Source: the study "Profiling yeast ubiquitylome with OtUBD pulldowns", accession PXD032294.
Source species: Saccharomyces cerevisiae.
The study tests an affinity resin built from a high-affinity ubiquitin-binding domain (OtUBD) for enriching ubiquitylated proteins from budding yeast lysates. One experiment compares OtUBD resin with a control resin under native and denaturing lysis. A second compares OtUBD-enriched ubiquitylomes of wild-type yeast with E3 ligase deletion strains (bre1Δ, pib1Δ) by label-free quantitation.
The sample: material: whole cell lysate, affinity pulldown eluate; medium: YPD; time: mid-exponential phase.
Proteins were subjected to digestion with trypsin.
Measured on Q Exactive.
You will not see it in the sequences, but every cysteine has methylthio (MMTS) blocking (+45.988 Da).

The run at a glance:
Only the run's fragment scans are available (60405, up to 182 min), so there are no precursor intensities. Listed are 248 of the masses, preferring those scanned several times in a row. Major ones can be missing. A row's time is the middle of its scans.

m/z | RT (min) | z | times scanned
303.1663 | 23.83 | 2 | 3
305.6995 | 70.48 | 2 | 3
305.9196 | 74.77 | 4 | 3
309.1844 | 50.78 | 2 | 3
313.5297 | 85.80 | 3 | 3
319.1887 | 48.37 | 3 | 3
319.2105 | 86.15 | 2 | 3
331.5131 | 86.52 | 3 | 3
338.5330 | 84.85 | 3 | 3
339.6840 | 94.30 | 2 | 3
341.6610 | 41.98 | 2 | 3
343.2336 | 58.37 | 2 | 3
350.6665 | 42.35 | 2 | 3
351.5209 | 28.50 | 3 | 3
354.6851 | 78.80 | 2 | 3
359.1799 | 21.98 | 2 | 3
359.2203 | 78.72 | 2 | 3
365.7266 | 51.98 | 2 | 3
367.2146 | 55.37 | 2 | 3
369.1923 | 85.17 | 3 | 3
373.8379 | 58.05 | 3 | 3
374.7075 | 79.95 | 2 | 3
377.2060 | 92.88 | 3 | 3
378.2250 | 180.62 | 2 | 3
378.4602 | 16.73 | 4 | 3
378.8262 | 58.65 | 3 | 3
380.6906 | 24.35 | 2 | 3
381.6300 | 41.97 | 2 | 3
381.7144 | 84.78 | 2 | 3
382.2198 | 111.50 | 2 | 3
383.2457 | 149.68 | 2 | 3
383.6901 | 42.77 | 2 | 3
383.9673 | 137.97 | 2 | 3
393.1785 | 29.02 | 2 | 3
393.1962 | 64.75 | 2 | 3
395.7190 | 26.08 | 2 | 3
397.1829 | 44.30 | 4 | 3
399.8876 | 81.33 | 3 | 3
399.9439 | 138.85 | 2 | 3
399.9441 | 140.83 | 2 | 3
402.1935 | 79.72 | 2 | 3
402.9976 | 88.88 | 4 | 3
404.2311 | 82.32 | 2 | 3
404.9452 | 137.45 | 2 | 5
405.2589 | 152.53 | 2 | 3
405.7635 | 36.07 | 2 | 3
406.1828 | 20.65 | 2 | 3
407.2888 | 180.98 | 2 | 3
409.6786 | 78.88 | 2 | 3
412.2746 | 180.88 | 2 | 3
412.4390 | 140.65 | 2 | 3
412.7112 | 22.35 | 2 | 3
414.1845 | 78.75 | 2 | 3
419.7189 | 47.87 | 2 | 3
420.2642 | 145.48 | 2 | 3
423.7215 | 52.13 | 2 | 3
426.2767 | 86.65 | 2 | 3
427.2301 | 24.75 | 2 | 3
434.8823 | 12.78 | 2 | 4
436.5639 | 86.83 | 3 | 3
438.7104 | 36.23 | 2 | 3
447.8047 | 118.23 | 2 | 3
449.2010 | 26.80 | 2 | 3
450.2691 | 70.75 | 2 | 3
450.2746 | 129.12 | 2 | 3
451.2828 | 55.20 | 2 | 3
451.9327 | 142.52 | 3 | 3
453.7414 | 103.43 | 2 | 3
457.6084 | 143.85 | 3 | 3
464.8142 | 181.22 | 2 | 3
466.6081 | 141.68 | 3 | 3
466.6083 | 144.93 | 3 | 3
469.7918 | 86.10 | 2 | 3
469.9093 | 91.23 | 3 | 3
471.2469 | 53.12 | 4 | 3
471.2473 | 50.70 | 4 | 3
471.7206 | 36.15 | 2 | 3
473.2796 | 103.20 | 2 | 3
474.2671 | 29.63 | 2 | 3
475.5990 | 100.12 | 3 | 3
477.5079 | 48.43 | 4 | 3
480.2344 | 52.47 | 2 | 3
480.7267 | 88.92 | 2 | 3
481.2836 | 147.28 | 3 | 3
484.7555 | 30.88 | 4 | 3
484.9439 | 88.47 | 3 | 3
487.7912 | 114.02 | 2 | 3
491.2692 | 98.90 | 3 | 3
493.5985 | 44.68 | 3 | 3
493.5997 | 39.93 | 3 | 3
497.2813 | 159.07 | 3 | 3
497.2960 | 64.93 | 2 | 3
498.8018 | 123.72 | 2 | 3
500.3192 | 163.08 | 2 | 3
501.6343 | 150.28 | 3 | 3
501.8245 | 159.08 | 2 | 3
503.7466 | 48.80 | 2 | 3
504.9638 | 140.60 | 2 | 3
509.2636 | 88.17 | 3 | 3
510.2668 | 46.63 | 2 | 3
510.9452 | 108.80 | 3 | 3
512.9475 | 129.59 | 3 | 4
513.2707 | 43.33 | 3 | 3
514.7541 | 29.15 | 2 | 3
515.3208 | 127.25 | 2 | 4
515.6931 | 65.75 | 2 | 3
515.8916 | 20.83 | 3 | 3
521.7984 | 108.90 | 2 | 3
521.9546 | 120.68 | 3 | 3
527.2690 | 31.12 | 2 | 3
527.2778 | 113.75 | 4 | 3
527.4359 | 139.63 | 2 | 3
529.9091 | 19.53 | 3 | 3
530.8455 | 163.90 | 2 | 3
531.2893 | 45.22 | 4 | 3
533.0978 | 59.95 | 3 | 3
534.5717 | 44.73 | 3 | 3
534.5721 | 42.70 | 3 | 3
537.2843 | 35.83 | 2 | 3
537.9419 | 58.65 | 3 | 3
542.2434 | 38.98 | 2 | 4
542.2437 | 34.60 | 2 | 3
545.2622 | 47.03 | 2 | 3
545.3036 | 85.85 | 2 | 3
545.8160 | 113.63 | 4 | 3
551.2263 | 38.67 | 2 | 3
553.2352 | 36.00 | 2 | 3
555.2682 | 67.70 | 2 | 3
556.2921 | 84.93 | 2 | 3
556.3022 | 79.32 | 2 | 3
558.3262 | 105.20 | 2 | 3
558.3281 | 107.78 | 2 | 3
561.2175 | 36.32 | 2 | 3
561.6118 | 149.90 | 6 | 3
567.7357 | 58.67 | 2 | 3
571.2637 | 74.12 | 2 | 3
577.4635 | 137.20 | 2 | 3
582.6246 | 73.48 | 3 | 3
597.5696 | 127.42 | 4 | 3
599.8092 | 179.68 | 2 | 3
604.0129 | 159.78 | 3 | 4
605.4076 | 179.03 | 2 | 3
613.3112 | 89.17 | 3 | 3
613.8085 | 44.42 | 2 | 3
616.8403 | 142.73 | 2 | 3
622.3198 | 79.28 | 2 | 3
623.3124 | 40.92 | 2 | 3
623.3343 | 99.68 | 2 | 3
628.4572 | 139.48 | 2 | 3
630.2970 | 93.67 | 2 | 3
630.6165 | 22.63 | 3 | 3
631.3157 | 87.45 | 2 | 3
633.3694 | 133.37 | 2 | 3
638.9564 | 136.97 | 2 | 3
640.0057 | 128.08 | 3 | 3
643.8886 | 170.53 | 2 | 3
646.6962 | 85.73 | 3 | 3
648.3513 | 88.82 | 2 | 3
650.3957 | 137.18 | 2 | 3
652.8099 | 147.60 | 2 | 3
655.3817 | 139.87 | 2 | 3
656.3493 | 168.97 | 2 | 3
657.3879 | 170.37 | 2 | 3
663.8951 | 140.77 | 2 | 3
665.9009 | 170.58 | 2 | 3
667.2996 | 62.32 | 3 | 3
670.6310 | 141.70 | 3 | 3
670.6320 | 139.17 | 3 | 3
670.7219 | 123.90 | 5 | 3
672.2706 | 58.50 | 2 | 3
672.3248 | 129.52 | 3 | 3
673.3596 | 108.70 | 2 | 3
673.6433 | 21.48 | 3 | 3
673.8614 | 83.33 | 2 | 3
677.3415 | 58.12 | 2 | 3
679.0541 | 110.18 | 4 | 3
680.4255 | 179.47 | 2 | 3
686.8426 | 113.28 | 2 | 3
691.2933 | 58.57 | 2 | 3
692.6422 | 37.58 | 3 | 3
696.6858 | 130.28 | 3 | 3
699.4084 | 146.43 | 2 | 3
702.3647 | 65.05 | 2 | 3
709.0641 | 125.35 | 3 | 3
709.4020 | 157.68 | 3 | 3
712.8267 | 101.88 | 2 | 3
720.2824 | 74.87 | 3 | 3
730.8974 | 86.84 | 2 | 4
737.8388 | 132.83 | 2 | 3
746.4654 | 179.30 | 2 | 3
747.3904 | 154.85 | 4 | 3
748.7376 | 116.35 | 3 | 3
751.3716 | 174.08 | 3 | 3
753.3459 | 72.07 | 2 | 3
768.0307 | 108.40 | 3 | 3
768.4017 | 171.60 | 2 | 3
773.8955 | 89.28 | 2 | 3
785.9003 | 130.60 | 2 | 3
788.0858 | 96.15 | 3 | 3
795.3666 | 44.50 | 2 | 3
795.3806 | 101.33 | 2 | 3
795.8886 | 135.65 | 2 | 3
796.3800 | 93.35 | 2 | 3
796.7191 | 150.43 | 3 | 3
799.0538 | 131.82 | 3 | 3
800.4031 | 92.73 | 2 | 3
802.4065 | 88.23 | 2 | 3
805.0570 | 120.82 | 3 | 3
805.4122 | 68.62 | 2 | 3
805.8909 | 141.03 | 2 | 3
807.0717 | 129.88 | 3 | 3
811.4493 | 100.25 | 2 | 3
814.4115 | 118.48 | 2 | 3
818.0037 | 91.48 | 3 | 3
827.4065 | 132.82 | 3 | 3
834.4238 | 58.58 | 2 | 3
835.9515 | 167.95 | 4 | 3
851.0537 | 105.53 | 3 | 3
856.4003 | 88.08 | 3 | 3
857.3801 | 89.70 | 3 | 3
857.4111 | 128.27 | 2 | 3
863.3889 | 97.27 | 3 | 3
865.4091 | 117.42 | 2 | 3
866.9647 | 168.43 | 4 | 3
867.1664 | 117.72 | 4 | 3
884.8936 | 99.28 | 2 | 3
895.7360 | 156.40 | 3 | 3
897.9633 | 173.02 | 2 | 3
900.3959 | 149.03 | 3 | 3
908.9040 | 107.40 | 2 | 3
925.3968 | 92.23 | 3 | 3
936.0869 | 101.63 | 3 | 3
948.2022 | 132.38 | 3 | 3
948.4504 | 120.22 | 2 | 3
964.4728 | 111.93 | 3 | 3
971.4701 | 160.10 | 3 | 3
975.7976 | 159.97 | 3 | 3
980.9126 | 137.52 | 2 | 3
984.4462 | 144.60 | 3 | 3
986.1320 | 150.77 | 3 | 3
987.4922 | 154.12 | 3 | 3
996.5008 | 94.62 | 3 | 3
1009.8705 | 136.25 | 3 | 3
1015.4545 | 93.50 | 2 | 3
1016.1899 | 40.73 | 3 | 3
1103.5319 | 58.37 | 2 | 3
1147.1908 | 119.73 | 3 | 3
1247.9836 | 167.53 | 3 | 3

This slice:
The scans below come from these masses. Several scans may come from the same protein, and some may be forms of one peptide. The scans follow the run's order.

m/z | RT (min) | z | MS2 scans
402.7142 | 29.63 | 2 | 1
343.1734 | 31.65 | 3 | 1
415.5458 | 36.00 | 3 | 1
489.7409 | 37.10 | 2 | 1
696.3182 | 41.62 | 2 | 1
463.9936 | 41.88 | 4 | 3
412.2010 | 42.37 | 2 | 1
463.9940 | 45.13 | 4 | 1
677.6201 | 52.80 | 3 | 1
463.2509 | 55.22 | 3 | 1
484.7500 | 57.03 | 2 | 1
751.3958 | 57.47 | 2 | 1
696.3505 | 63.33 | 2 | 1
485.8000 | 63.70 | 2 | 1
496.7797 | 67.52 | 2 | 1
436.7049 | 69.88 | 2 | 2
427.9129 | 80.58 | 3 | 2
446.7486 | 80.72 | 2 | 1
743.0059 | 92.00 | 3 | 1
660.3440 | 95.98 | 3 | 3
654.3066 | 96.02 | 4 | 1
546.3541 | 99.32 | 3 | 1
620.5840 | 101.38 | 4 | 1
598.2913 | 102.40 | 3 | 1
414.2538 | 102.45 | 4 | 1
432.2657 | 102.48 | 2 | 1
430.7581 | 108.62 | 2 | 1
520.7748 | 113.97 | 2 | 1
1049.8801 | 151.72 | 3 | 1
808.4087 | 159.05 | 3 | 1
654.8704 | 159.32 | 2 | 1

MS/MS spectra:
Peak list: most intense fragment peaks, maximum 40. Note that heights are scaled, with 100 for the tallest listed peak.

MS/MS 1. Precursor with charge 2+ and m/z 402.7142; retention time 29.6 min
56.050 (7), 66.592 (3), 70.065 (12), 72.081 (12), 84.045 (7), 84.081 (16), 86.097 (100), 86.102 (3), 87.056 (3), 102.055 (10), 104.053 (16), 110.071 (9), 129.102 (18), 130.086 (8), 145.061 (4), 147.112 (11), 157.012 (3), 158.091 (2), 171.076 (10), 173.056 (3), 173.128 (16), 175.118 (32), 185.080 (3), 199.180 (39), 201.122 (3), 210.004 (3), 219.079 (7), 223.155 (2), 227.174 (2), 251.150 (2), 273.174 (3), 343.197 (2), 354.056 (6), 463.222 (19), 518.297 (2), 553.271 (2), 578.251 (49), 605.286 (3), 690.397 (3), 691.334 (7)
Peak identities:
mz,ion
86.10,immonium L/I
578.25,y5
199.18,a2
175.12,y1
463.22,y4
691.33,y6
87.06,immonium N
227.17,b2
158.09,y1-17
Sequence: LIDSNSR
Reliability: 0.90
From: Putative uncharacterized protein YHR045W (YHR045W, P38775)

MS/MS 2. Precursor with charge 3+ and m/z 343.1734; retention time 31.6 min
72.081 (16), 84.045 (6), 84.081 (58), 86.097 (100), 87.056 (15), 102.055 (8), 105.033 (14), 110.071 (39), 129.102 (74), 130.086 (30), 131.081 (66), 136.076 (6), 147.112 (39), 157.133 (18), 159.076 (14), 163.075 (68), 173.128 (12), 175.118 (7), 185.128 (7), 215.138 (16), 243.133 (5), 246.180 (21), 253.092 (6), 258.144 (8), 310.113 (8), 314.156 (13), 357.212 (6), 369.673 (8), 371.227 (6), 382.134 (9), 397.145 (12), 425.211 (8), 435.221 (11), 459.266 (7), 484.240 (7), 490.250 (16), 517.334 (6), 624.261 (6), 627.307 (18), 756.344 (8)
Peak identities:
mz,ion
86.10,immonium L/I
129.10,y1-18
131.08,a2
84.08,immonium K-17
110.07,immonium H
147.11,y1
130.09,y1-17
246.18,y2
627.31,y5
157.13,internal-AL-28
490.25,y4
72.08,immonium V
215.14,internal-LE-28
159.08,b2
314.16,y5(2+)
435.22,y7(2+)
382.13,internal-EHN(+0.98)
369.67,y6-18(2+)
756.34,y6
102.06,immonium E
185.13,internal-AL
357.21,y3-18
253.09,internal-HN(+0.98)
84.05,immonium E-18
243.13,internal-LE
Sequence: SALEHN(+0.98)EVK
Reliability: 0.99
From: SRP-independent targeting protein 3 (PHO88, P38264)

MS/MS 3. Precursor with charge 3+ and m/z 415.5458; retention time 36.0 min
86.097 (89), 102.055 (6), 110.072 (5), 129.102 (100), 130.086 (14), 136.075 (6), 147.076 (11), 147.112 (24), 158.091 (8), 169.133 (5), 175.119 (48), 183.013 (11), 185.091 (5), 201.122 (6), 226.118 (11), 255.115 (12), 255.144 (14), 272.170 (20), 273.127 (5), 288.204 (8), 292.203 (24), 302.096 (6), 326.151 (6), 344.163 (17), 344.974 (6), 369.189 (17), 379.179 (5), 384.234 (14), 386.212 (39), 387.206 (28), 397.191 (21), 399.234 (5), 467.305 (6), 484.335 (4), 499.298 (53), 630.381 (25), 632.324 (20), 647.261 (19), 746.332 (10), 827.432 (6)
Peak identities:
mz,ion
86.10,immonium L/I
499.30,y4
175.12,y1
386.21,y3
272.17,y2
647.26,b6
369.19,y3-17
255.14,y2-17
147.08,a2
746.33,b7
158.09,y1-17
827.43,y7
Sequence: SSDKDNVINPR
Reliability: 0.99
From: GTP-binding protein GTR2 (GTR2, P53290)

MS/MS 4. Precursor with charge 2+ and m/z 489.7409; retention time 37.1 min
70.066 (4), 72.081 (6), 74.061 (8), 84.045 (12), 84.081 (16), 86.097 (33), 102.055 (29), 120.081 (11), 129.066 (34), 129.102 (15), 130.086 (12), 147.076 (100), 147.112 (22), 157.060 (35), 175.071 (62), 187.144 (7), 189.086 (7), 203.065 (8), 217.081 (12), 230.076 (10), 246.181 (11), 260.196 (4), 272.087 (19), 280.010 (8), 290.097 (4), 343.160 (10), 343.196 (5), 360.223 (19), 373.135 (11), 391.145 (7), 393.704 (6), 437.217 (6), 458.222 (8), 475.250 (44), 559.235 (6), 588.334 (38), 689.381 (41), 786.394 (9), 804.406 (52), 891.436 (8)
Peak identities:
mz,ion
147.08,a2
175.07,b2
804.41,y7
475.25,y4
689.38,y6
588.33,y5
157.06,b2-18
86.10,immonium L/I
147.11,y1
272.09,b3-18
360.22,y3
84.08,immonium K-17
129.10,y1-18
217.08,internal-DT
130.09,y1-17
246.18,y2
373.14,b4-18
343.16,internal-IDN
230.08,internal-DN
786.39,y7-18
74.06,immonium T
203.07,internal-SD
458.22,y4-17
891.44,y8
189.09,internal-DT-28
391.15,b4
72.08,immonium V
437.22,y8-18(2+)
393.70,y7-18(2+)
343.20,y3-17
290.10,b3
Sequence: SSDTIDNVK
Reliability: 0.99
From: Ubiquitin-ribosomal protein eL40A fusion protein (RPL40A, P0CH08) (or a close relative)

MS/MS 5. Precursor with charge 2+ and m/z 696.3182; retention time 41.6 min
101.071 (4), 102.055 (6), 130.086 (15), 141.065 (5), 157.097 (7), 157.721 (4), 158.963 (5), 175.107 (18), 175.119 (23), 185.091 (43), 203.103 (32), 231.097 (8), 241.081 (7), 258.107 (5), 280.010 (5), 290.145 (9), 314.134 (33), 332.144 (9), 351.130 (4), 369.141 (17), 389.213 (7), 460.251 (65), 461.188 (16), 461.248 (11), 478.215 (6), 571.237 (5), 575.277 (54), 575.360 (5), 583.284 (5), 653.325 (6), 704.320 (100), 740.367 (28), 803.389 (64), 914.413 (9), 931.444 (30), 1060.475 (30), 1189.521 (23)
Peak identities:
mz,ion
185.09,b2-18
314.13,b3-18
203.10,b2
1060.48,y9
1189.52,y10
175.11,a2
130.09,y1-17
332.14,b3
102.06,immonium E
Sequence: TTENDSPNKEEK
Reliability: 0.60
Also possible: something else (0.40)
From: ATP-dependent RNA helicase ROK1 (ROK1, P45818), if the peptide is right

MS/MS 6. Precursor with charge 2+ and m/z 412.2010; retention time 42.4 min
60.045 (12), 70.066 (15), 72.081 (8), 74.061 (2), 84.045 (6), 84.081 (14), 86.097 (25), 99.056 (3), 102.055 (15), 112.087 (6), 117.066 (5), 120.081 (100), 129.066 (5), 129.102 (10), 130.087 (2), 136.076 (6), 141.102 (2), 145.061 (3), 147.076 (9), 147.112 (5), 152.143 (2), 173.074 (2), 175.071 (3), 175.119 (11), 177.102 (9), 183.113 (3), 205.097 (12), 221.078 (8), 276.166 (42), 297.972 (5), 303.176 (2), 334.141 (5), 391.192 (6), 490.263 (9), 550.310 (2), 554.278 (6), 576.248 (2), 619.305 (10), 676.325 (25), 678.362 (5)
Peak identities:
mz,ion
120.08,immonium F
276.17,y2
676.33,y6
102.06,immonium E
205.10,b2
175.12,y1
619.31,y5
490.26,y4
177.10,a2
72.08,immonium V
391.19,y3
84.05,immonium E-18
112.09,immonium R-17
334.14,b3
74.06,immonium T
Sequence: FGEVDTR
Reliability: 0.99
From: Geranylgeranyl transferase type-2 subunit beta (BET2, P20133)

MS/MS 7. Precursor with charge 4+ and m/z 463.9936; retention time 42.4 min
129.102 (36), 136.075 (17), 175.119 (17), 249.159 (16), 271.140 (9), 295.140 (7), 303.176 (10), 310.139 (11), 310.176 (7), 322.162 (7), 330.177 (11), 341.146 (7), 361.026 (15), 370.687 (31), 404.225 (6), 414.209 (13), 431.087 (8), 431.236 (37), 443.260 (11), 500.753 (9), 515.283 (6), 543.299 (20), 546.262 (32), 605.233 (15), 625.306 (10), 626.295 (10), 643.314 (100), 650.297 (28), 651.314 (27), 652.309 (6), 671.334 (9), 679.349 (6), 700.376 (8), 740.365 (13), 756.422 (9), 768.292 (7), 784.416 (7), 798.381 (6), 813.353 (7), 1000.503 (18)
Peak identities:
mz,ion
643.31,y5
431.24,y3
546.26,y4
370.69,y6(2+)
1000.50,b8
175.12,y1
740.37,y6
414.21,y3-17
443.26,b3
310.14,internal-PPD
330.18,b2
625.31,y5-18
303.18,y2
500.75,b8(2+)
322.16,y5(2+)
341.15,internal-PDQ
Sequence: SK(+114.04)IQDKEGIPPDQQR
Reliability: 0.85
Also possible: something else (0.15)
From: Ubiquitin-ribosomal protein eL40A fusion protein (RPL40A, P0CH08) (or a close relative)

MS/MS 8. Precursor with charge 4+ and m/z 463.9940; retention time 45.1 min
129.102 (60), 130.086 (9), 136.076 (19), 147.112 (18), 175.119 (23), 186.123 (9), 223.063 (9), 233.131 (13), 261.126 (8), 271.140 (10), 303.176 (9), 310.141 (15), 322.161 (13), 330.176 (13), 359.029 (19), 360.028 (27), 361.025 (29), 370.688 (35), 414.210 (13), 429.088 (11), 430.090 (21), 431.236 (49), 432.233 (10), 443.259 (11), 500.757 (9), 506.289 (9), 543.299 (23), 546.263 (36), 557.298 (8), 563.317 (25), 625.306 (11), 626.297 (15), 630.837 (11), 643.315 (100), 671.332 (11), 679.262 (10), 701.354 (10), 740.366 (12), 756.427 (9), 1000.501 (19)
The same precursor as scan 7, but 3 min later. The peaks in common include that scan's y1, y2, y3, y4, y5, y5(2+), y6 and y6(2+).
Peak identities:
mz,ion
643.32,y5
431.24,y3
546.26,y4
370.69,y6(2+)
175.12,y1
1000.50,b8
310.14,internal-PPD
322.16,y5(2+)
414.21,y3-17
330.18,b2
740.37,y6
443.26,b3
625.31,y5-18
303.18,y2
500.76,b8(2+)
557.30,b9(2+)
Sequence: SK(+114.04)IQDKEGIPPDQQR
Reliability: 0.85
Also possible: something else (0.15)
From: Ubiquitin-ribosomal protein eL40A fusion protein (RPL40A, P0CH08) (or a close relative)

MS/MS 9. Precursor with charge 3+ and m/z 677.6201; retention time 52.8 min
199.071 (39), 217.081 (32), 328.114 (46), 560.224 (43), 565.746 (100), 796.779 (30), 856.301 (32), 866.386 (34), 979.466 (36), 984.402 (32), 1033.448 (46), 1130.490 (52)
Peak identities:
mz,ion
565.75,y10(2+)
1130.49,y10
1033.45,y9
328.11,b3-18
199.07,b2-18
217.08,b2
Sequence: DTEYQYTPPDDNSDDKK
Reliability: 0.60
Also possible: something else (0.40)
From: Putative uncharacterized protein YHR045W (YHR045W, P38775), if the peptide is right

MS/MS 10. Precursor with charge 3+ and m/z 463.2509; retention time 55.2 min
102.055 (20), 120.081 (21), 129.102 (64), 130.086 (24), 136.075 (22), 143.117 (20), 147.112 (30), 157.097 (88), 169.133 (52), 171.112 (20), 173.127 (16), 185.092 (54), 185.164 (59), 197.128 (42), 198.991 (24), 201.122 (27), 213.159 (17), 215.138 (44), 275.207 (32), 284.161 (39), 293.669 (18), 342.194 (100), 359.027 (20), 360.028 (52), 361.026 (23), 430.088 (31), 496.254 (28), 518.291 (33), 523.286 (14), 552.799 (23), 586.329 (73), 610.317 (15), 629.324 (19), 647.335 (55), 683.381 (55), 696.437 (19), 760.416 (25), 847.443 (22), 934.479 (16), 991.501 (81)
Peak identities:
mz,ion
157.10,a2
991.50,y9
129.10,y1-18
185.16,internal-VI-28
647.34,y5
185.09,b2
169.13,internal-PV-28
197.13,internal-PV
284.16,b3
518.29,y4
275.21,y2
147.11,y1
496.25,y9(2+)
201.12,internal-SL
760.42,y6
130.09,y1-17
552.80,y10(2+)
847.44,y7
143.12,internal-IG-28
171.11,internal-IG
102.06,immonium E
629.32,y5-18
213.16,internal-VI
934.48,y8
173.13,internal-SL-28
610.32,b7-18
523.29,b6-18
Sequence: SPVIGSSLENEKK
Reliability: 0.99
From: Purine-cytosine permease FCY2 (FCY2, P17064)

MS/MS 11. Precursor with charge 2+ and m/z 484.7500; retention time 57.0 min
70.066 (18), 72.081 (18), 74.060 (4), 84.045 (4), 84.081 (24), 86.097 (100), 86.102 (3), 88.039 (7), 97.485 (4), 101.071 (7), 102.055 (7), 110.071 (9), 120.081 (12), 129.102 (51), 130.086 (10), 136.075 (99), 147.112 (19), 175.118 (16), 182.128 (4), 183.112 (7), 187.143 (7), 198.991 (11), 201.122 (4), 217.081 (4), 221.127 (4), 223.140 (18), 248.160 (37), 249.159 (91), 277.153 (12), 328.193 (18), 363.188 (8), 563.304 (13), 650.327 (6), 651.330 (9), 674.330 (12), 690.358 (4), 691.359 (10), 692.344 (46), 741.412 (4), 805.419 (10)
Peak identities:
mz,ion
86.10,immonium L/I
136.08,immonium Y
249.16,a2
129.10,y1-18
692.34,y6
248.16,y2
84.08,immonium K-17
147.11,y1
563.30,y5
674.33,y6-18
277.15,b2
130.09,y1-17
805.42,y7
363.19,y3
183.11,internal-SL-18
102.06,immonium E
88.04,immonium D
84.05,immonium E-18
217.08,internal-ES
74.06,immonium T
201.12,internal-SL
Sequence: YIESLDTK
Reliability: 0.99
From: Geranylgeranyl transferase type-2 subunit beta (BET2, P20133)

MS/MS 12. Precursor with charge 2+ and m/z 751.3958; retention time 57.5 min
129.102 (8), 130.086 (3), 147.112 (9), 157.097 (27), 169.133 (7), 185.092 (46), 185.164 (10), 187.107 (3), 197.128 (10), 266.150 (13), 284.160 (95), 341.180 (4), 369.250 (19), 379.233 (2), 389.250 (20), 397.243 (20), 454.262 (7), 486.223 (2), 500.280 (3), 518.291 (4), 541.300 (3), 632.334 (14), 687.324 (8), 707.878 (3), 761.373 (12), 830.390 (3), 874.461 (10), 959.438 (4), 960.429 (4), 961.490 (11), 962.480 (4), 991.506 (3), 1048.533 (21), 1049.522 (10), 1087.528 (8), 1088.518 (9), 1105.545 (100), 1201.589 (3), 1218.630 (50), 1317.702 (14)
Compared with scan 10, this peptide measures about 114.05 Da heavier. Recurring here: scan 10's b2, b3 and y1. Shifted by that mass: scan 10's y2 to 389.25, y4 to 632.33, y5 to 761.37, y6 to 874.46, y7 to 961.49.
Peak identities:
mz,ion
1105.55,y9
284.16,b3
1218.63,y10
185.09,b2
157.10,a2
1048.53,y8
389.25,y2
397.24,b4
369.25,a4
1317.70,y11
632.33,y4
266.15,b3-18
761.37,y5
961.49,y7
197.13,internal-PV
874.46,y6
1088.52,y9-17
147.11,y1
129.10,y1-18
1087.53,y9-18
454.26,b5
169.13,internal-PV-28
518.29,y3
707.88,y12(2+)
130.09,y1-17
500.28,y3-18
541.30,b6
379.23,b4-18
Sequence: SPVIGSSLENEK(+114.04)K
Reliability: 0.90
From: Purine-cytosine permease FCY2 (FCY2, P17064)

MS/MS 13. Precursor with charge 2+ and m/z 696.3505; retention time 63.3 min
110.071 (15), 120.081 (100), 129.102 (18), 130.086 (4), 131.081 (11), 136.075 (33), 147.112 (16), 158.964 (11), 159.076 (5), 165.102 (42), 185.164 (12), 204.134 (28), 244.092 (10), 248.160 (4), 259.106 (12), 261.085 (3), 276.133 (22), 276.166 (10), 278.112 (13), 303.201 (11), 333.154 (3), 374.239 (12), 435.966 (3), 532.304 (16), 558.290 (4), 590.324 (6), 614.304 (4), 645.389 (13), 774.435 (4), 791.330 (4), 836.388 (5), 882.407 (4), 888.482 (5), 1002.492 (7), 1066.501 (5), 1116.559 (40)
Peak identities:
mz,ion
120.08,immonium F
1116.56,y12
204.13,y2
276.13,b2
129.10,y1-18
147.11,y1
532.30,y6
645.39,y7
374.24,y4
259.11,b2-17
131.08,internal-GT-28
303.20,y3
244.09,internal-NE
159.08,internal-GT
888.48,y9
774.44,y8
130.09,y1-17
614.30,y13-17(2+)
333.15,b3
Sequence: FQGGNNELGTAVGK
Reliability: 0.99
From: Large ribosomal subunit protein eL30 (RPL30, P14120)

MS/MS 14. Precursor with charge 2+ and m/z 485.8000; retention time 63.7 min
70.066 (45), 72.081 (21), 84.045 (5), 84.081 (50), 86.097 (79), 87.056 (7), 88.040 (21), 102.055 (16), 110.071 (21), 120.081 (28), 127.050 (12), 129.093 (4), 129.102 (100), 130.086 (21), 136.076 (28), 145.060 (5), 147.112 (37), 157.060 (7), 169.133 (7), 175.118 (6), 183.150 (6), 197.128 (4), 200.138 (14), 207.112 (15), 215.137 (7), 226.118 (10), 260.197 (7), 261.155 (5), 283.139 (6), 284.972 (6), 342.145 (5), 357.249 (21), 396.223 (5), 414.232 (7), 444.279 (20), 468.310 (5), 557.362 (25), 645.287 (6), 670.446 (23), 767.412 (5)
Peak identities:
mz,ion
129.10,y1-18
86.10,immonium L/I
84.08,immonium K-17
70.07,immonium P
147.11,y1
557.36,y5
670.45,y6
357.25,y3
88.04,immonium D
130.09,y1-17
444.28,y4
414.23,b4
260.20,y2
283.14,b3-18
396.22,b4-18
145.06,a2
Sequence: GDKLISPLK
Reliability: 0.99
From: Transketolase 1 (TKL1, P23254)

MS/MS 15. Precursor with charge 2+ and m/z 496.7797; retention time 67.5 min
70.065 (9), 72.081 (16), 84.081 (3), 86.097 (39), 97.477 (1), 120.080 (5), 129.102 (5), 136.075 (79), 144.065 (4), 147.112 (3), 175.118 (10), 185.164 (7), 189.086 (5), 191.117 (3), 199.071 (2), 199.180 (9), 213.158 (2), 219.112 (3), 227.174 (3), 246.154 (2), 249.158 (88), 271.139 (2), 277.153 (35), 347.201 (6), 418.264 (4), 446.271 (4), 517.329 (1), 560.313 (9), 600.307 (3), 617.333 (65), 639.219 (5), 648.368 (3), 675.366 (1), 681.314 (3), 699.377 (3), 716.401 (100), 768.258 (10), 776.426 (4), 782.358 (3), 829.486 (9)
Peak identities:
mz,ion
716.40,y7
249.16,a2
136.08,immonium Y
617.33,y6
86.10,immonium L/I
277.15,b2
72.08,immonium V
175.12,y1
829.49,y8
560.31,y5
185.16,internal-LV-28
347.20,y3
446.27,y4
600.31,y6-17
699.38,y7-17
213.16,internal-LV
271.14,internal-VGN
246.15,y2
Sequence: YLVGNVTAR
Reliability: 0.99
From: Purine-cytosine permease FCY2 (FCY2, P17064)

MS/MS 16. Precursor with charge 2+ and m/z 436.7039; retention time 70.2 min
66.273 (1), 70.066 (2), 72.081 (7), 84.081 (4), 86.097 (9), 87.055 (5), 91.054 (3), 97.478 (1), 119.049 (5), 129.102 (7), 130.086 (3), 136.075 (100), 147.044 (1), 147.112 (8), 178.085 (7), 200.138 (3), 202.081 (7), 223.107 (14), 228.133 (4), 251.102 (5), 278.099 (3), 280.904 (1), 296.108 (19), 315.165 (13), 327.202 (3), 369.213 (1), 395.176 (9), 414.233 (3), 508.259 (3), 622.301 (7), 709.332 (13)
Peak identities:
mz,ion
136.08,immonium Y
296.11,y2
223.11,a2
709.33,y6
315.17,internal-SNL
86.10,immonium L/I
395.18,y3
147.11,y1
202.08,internal-SN
72.08,immonium V
129.10,y1-18
622.30,y5
87.06,immonium N
251.10,b2
84.08,immonium K-17
228.13,internal-NL
414.23,internal-SNLV
200.14,internal-NL-28
327.20,internal-NLV
278.10,y2-18
508.26,y4
130.09,y1-17
Sequence: YSNLVCK
Reliability: 0.99
From: Small ribosomal subunit protein uS13A (RPS18A, P0CX55)

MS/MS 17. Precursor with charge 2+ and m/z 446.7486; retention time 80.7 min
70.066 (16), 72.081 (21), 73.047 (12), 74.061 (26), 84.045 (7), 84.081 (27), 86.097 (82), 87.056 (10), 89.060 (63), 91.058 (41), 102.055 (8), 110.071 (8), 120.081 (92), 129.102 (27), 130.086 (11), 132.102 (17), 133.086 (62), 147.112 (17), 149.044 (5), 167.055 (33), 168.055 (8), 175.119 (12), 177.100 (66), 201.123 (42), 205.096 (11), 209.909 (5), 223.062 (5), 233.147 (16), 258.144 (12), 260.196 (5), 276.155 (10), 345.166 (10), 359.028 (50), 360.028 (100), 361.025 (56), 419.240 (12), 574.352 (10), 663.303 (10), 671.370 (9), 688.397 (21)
Peak identities:
mz,ion
120.08,immonium F
86.10,immonium L/I
177.10,a2
129.10,y1-18
84.08,immonium K-17
688.40,y6
147.11,y1
130.09,y1-17
205.10,b2
574.35,y5
87.06,immonium N
671.37,y6-17
260.20,y2
Sequence: GFNSLNLK
Reliability: 0.98
From: Cell division control protein 4 (CDC4, P07834)

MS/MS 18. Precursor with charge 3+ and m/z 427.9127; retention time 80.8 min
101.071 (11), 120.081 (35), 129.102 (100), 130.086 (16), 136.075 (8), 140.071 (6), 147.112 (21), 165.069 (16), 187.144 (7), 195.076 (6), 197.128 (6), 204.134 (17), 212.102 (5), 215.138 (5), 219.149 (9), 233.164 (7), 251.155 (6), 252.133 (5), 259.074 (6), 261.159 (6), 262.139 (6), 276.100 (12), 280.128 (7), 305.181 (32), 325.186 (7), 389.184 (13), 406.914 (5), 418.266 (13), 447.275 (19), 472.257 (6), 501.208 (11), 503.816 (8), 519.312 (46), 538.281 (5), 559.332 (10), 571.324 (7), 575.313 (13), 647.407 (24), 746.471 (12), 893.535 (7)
Peak identities:
mz,ion
129.10,y1-18
519.31,y5
120.08,immonium F
305.18,y3
647.41,y6
147.11,y1
447.28,y8(2+)
204.13,y2
130.09,y1-17
418.27,y4
389.18,b3
276.10,b2
746.47,y7
101.07,immonium Q
559.33,y10-17(2+)
503.82,y9(2+)
187.14,internal-TL-28
571.32,b5-64
325.19,b3-64
233.16,internal-IF-28
893.54,y8
251.16,y5-18(2+)
261.16,internal-IF
197.13,internal-TL-18
472.26,b4-64
259.07,b2-17
212.10,b2-64
215.14,internal-TL
Sequence: M(+15.99)QIFVKTLTGK
Reliability: 0.99
From: Ubiquitin-ribosomal protein eL40A fusion protein (RPL40A, P0CH08) (or a close relative)

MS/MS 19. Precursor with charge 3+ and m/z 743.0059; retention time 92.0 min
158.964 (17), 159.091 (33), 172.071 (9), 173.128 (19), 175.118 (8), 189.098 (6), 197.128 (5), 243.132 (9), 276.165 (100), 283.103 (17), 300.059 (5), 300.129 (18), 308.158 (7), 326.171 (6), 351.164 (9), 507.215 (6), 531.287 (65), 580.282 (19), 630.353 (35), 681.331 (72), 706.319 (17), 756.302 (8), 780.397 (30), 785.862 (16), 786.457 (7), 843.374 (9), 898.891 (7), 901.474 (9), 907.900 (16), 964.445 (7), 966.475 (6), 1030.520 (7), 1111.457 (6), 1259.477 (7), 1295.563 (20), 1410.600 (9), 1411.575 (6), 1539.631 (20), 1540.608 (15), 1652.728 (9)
Peak identities:
mz,ion
276.17,y2
300.13,b3
283.10,b3-17
907.90,y16(2+)
785.86,y14(2+)
843.37,y15(2+)
172.07,b2
175.12,y1
964.45,y17(2+)
898.89,y16-18(2+)
Sequence: GNQLEDGSFQGDRFGEVDTR
Reliability: 0.90
From: Geranylgeranyl transferase type-2 subunit beta (BET2, P20133)

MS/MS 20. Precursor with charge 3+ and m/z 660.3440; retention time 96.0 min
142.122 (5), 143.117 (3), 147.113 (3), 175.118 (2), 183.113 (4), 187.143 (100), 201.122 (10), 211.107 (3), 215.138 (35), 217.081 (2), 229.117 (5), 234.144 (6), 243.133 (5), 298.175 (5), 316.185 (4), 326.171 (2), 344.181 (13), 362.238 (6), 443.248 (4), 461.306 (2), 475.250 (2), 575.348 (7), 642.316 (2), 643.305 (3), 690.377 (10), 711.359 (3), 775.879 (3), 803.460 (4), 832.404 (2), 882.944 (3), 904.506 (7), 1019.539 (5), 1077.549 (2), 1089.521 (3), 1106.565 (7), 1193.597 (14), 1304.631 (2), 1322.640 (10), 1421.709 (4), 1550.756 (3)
Peak identities:
mz,ion
187.14,a2
215.14,b2
1193.60,y11
344.18,internal-TLE
690.38,y6
1322.64,y12
201.12,internal-EV-28
1106.57,y10
904.51,y8
575.35,y5
234.14,y2
362.24,y3
298.18,b3-18
229.12,internal-EV
1019.54,y9
243.13,internal-LE
316.19,b3
1421.71,y13
803.46,y7
443.25,internal-TLEV
775.88,y14(2+)
147.11,y1
211.11,internal-EV-18
882.94,y16(2+)
1550.76,y14
711.36,y13(2+)
1304.63,y12-18
461.31,y4
217.08,internal-ES
326.17,internal-TLE-18
Sequence: TITLEVESSDTIDNVKSK
Reliability: 0.99
From: Ubiquitin-ribosomal protein eL40A fusion protein (RPL40A, P0CH08) (or a close relative)

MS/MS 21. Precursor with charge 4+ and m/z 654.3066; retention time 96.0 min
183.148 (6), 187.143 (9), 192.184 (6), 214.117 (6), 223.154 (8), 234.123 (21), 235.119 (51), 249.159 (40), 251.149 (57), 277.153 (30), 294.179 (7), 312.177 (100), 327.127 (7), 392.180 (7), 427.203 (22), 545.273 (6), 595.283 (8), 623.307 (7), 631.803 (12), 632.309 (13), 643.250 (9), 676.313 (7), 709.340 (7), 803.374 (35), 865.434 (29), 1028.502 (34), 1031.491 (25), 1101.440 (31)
Peak identities:
mz,ion
251.15,b2
1028.50,y9
277.15,y2-17
865.43,y8
632.31,y11(2+)+i
631.80,y11(2+)
223.15,a2
623.31,y11-17(2+)
709.34,b6
294.18,y2
327.13,internal-NDP
Sequence: LHSEIEHFENDPHYSGDQLAFK with an M+1 precursor
Reliability: 0.90
From: Serine/threonine-protein phosphatase 4 regulatory subunit 3 (PSY2, P40164)

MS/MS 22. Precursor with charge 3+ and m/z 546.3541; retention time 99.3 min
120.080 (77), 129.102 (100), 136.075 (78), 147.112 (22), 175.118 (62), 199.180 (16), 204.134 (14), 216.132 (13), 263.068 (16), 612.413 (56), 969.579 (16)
Peak identities:
mz,ion
129.10,y1-18
612.41,y5
147.11,y1
969.58,y9
216.13,b2
Sequence: SKLIIIAANTPVLRK
Reliability: 0.90
From: Large ribosomal subunit protein eL30 (RPL30, P14120)

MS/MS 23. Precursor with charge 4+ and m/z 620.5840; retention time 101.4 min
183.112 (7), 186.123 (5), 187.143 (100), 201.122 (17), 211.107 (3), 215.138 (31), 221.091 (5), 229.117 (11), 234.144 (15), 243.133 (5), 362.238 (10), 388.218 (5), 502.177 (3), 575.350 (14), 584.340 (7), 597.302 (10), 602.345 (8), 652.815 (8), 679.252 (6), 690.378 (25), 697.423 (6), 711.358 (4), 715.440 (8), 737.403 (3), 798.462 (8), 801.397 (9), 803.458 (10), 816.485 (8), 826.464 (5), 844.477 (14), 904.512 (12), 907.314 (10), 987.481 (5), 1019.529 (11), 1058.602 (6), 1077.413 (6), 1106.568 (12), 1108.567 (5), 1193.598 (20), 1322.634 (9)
Against scan 20, this peptide measures about 500.30 Da heavier. Recurring here: scan 20's y6, y7, y8, y9, y10, y11, y12 and y13(2+). Shifted by that mass: that scan's b3 to 816.49 (b8 here).
Peak identities:
mz,ion
187.14,a2
215.14,b2
690.38,y6
1193.60,y11
201.12,internal-EV-28
234.14,y2
575.35,y5
1106.57,y10
904.51,y8
1019.53,y9
229.12,internal-EV
803.46,y7
597.30,y11(2+)
362.24,y3
1322.63,y12
816.49,b8
798.46,b8-18
602.35,b6
715.44,b7
652.82,y12-18(2+)
584.34,b6-18
697.42,b7-18
1058.60,b10
388.22,internal-TGKT
243.13,internal-LE
186.12,internal-GK
711.36,y13(2+)
211.11,internal-EV-18
Sequence: TLTGKTITLEVESSDTIDNVKSK
Reliability: 0.99
From: Ubiquitin-ribosomal protein eL40A fusion protein (RPL40A, P0CH08) (or a close relative)

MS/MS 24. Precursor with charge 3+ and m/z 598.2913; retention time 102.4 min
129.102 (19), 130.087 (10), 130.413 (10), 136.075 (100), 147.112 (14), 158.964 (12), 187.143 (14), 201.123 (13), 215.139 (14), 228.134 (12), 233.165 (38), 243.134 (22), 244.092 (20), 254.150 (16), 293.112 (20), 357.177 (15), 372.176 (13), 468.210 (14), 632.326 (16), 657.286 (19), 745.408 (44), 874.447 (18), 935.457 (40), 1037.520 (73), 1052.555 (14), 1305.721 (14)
Peak identities:
mz,ion
136.08,immonium Y
1037.52,y8
745.41,y6
243.13,b2
293.11,internal-YE
244.09,internal-QD
657.29,b6
129.10,y1-18
874.45,y7
632.33,y5
357.18,internal-IQD
147.11,y1
215.14,a2
372.18,b3
130.09,y1-17
Sequence: LEEGNNVYEIQDLEK
Reliability: 0.99
From: Purine-cytosine permease FCY2 (FCY2, P17064)

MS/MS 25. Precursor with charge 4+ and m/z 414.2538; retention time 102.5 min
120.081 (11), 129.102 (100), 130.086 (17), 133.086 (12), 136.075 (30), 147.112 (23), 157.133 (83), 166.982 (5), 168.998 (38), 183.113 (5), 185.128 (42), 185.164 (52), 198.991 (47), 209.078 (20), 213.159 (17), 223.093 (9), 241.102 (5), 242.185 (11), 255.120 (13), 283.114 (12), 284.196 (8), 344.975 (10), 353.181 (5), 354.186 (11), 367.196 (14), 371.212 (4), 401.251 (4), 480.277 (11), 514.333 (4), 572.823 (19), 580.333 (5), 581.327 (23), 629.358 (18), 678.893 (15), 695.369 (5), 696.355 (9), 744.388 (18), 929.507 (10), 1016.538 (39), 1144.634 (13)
Peak identities:
mz,ion
129.10,y1-18
157.13,a2
185.16,internal-LV-28
185.13,b2
1016.54,y9
136.08,immonium Y
581.33,y5
147.11,y1
572.82,y10(2+)
744.39,y6
629.36,y11(2+)
130.09,y1-17
213.16,internal-LV
678.89,y12(2+)
367.20,y3
1144.63,y10
242.19,internal-IK
480.28,y4
929.51,y8
284.20,internal-ALV
401.25,internal-KSGK
Sequence: LALVIKSGKYTLGYK
Reliability: 0.99
From: Large ribosomal subunit protein eL30 (RPL30, P14120)

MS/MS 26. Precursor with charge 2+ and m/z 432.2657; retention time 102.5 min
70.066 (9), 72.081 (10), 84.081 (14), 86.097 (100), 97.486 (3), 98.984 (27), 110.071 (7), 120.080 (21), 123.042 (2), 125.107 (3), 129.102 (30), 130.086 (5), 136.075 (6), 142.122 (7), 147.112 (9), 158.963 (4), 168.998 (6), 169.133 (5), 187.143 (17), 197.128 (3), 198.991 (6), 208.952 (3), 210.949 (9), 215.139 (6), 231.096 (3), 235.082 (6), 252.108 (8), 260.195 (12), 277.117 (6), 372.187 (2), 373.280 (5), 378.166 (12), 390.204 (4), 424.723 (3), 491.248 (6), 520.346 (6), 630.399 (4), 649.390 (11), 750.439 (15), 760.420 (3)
Peak identities:
mz,ion
86.10,immonium L/I
129.10,y1-18
120.08,immonium F
187.14,a2
750.44,y6
84.08,immonium K-17
378.17,internal-TEF
260.20,y2
649.39,y5
147.11,y1
277.12,internal-EF
491.25,b4
520.35,y4
215.14,b2
130.09,y1-17
373.28,y3
390.20,internal-EFI
231.10,internal-TE
197.13,b2-18
Sequence: LTEFILK
Reliability: 0.99
From: Geranylgeranyl transferase type-2 subunit beta (BET2, P20133)

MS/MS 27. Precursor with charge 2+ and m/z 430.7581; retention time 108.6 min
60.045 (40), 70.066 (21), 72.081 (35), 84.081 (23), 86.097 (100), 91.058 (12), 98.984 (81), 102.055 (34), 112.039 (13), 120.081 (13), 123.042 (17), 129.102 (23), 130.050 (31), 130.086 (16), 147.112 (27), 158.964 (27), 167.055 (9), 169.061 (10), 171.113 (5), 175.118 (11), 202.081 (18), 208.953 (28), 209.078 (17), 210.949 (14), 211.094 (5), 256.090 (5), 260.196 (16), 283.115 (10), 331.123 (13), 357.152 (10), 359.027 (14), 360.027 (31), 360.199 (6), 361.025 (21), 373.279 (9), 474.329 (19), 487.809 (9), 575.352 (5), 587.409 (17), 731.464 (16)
Peak identities:
mz,ion
86.10,immonium L/I
60.05,immonium S
102.06,a1
130.05,b1
147.11,y1
129.10,y1-18
84.08,immonium K-17
474.33,y4
587.41,y5
731.46,y7
130.09,y1-17
260.20,y2
169.06,b2-18
373.28,y3
256.09,b3-18
Sequence: (+42.01)-SGSLTLLK
Reliability: 0.99
From: Geranylgeranyl transferase type-2 subunit beta (BET2, P20133)

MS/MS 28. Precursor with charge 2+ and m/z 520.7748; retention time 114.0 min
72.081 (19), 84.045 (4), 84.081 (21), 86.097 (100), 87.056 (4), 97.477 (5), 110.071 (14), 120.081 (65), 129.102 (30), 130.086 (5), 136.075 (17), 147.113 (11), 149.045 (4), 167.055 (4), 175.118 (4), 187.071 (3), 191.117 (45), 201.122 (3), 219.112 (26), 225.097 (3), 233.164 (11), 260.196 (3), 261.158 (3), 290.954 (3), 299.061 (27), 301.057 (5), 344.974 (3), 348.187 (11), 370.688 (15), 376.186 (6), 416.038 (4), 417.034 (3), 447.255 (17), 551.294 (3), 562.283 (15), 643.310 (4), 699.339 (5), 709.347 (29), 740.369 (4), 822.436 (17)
Peak identities:
mz,ion
86.10,immonium L/I
120.08,immonium F
191.12,a2
129.10,y1-18
709.35,y6
219.11,b2
84.08,immonium K-17
72.08,immonium V
822.44,y7
447.26,y4
562.28,y5
233.16,internal-FL-28
348.19,y3
147.11,y1
376.19,internal-LFD
130.09,y1-17
87.06,immonium N
261.16,internal-FL
Sequence: AFLFDVNSK
Reliability: 0.99
From: GTP-binding protein GTR2 (GTR2, P53290)

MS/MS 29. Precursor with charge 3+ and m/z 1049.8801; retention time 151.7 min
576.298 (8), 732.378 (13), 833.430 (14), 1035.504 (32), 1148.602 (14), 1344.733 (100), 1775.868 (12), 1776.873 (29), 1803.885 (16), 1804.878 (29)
Peak identities:
mz,ion
1344.73,y14
1035.50,b9
1804.88,b17+i
1803.89,b17
833.43,y9
1148.60,y12
732.38,y8
576.30,y6
Sequence: GGFICVQQRPSIETAAVPVITTTGVGLDSGK
Reliability: 0.60
Also possible: something else (0.40)
From: Serine/threonine-protein kinase KIN2 (KIN2, P13186), if the peptide is right

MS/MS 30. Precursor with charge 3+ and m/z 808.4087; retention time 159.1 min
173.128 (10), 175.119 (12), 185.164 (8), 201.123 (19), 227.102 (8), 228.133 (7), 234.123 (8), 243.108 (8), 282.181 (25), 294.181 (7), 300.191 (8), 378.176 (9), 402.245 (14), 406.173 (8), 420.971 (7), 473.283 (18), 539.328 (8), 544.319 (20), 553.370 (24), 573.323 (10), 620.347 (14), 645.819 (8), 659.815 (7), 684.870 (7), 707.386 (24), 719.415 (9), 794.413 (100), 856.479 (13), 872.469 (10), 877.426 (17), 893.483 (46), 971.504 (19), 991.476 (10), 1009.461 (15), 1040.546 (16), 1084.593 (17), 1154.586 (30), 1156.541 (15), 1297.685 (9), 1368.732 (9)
Peak identities:
mz,ion
794.41,y8
893.48,y9
1154.59,y11
707.39,y7
544.32,y6
473.28,y5
1040.55,y10
1156.54,b11
402.25,y4
175.12,y1
378.18,a4
406.17,b4
243.11,b3
228.13,internal-LN
Sequence: GANYKPYGGTFLNFVSYAAGAVR
Reliability: 0.99
From: Transketolase 1 (TKL1, P23254) (or a close relative)

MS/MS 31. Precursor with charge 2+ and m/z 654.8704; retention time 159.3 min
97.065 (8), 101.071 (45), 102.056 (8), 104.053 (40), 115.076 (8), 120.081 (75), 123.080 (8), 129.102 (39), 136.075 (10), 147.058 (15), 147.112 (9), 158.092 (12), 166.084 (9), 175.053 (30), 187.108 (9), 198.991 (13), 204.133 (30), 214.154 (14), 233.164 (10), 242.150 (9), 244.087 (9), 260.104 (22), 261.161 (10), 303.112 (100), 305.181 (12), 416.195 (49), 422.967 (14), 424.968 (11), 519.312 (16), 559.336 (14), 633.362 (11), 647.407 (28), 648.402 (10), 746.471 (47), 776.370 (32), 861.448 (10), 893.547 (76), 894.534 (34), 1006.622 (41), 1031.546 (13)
Against scan 18, the neutral mass is about 27.01 Da heavier. Shared peaks include that scan's y1, y2, y3, y5, y6, y7 and y8. Moved by the same mass: scan 18's b2 to 303.11, b3 to 416.20.
Peak identities:
mz,ion
303.11,b2
893.55,y8
120.08,immonium F
416.20,b3
746.47,y7
101.07,immonium Q
1006.62,y9
104.05,immonium M
129.10,y1-18
204.13,y2
175.05,b1
647.41,y6
519.31,y5
147.06,a1
214.15,internal-QI-28
559.34,y10-17(2+)
305.18,y3
261.16,internal-IF
233.16,internal-IF-28
147.11,y1
187.11,y2-17
242.15,internal-QI
Sequence: (+43.01)-MQIFVKTLTGK
Reliability: 0.85
Also possible: something else (0.15)
From: Ubiquitin-ribosomal protein eL40A fusion protein (RPL40A, P0CH08) (or a close relative)

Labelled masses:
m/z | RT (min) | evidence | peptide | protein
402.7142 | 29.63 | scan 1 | LIDSNSR | YHR045W
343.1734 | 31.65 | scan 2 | SALEHN(+0.98)EVK | PHO88
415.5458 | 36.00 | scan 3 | SSDKDNVINPR | GTR2
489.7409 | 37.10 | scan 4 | SSDTIDNVK | RPL40A (or a close relative)
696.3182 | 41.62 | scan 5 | TTENDSPNKEEK (uncertain) | ROK1, if the peptide is right
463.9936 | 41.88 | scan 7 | SK(+114.04)IQDKEGIPPDQQR | RPL40A (or a close relative)
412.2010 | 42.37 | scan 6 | FGEVDTR | BET2
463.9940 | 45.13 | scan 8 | SK(+114.04)IQDKEGIPPDQQR | RPL40A (or a close relative)
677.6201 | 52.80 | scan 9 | DTEYQYTPPDDNSDDKK (uncertain) | YHR045W, if the peptide is right
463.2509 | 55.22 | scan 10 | SPVIGSSLENEKK | FCY2
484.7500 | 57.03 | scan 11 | YIESLDTK | BET2
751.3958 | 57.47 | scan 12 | SPVIGSSLENEK(+114.04)K | FCY2
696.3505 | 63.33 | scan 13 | FQGGNNELGTAVGK | RPL30
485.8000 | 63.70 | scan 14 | GDKLISPLK | TKL1
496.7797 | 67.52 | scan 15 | YLVGNVTAR | FCY2
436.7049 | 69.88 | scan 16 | YSNLVCK | RPS18A
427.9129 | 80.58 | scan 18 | M(+15.99)QIFVKTLTGK | RPL40A (or a close relative)
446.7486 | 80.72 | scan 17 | GFNSLNLK | CDC4
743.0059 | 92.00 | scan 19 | GNQLEDGSFQGDRFGEVDTR | BET2
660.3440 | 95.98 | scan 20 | TITLEVESSDTIDNVKSK | RPL40A (or a close relative)
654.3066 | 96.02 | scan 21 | LHSEIEHFENDPHYSGDQLAFK with an M+1 precursor | PSY2
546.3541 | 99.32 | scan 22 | SKLIIIAANTPVLRK | RPL30
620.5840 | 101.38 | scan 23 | TLTGKTITLEVESSDTIDNVKSK | RPL40A (or a close relative)
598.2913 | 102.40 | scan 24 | LEEGNNVYEIQDLEK | FCY2
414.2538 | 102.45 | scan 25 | LALVIKSGKYTLGYK | RPL30
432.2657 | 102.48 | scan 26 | LTEFILK | BET2
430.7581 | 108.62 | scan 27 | (+42.01)-SGSLTLLK | BET2
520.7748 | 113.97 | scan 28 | AFLFDVNSK | GTR2
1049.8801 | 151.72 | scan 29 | GGFICVQQRPSIETAAVPVITTTGVGLDSGK (uncertain) | KIN2, if the peptide is right
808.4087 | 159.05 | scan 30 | GANYKPYGGTFLNFVSYAAGAVR | TKL1 (or a close relative)
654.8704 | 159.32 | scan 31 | (+43.01)-MQIFVKTLTGK | RPL40A (or a close relative)

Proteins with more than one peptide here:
- Scans 3 and 28: 2 peptides of GTP-binding protein GTR2 (GTR2, P53290). These scans cover residues 205-213 and 256-266 of its 341 residues.
- Scans 4, 7, 8, 18, 20, 23 and 31: 5 peptides of Ubiquitin-ribosomal protein eL40A fusion protein (RPL40A, P0CH08). These scans cover residues 1-42 of its 128 residues. Each could also come from a close relative.
- Scans 6, 11, 19, 26 and 27: 5 peptides of Geranylgeranyl transferase type-2 subunit beta (BET2, P20133). These scans cover residues 2-9, 15-22, 118-137 and 259-265 of its 325 residues.
- Scans 10, 12, 15 and 24: 3 peptides of Purine-cytosine permease FCY2 (FCY2, P17064). These scans cover residues 2-16, 18-30 and 156-164 of its 533 residues.
- Scans 13, 22 and 25: 3 peptides of Large ribosomal subunit protein eL30 (RPL30, P14120). These scans cover residues 14-28, 39-53 and 70-83 of its 105 residues.
- Scans 14 and 30: 2 peptides of Transketolase 1 (TKL1, P23254). These scans cover residues 432-454 and 669-677 of its 680 residues. 1 of the peptides could also come from a close relative.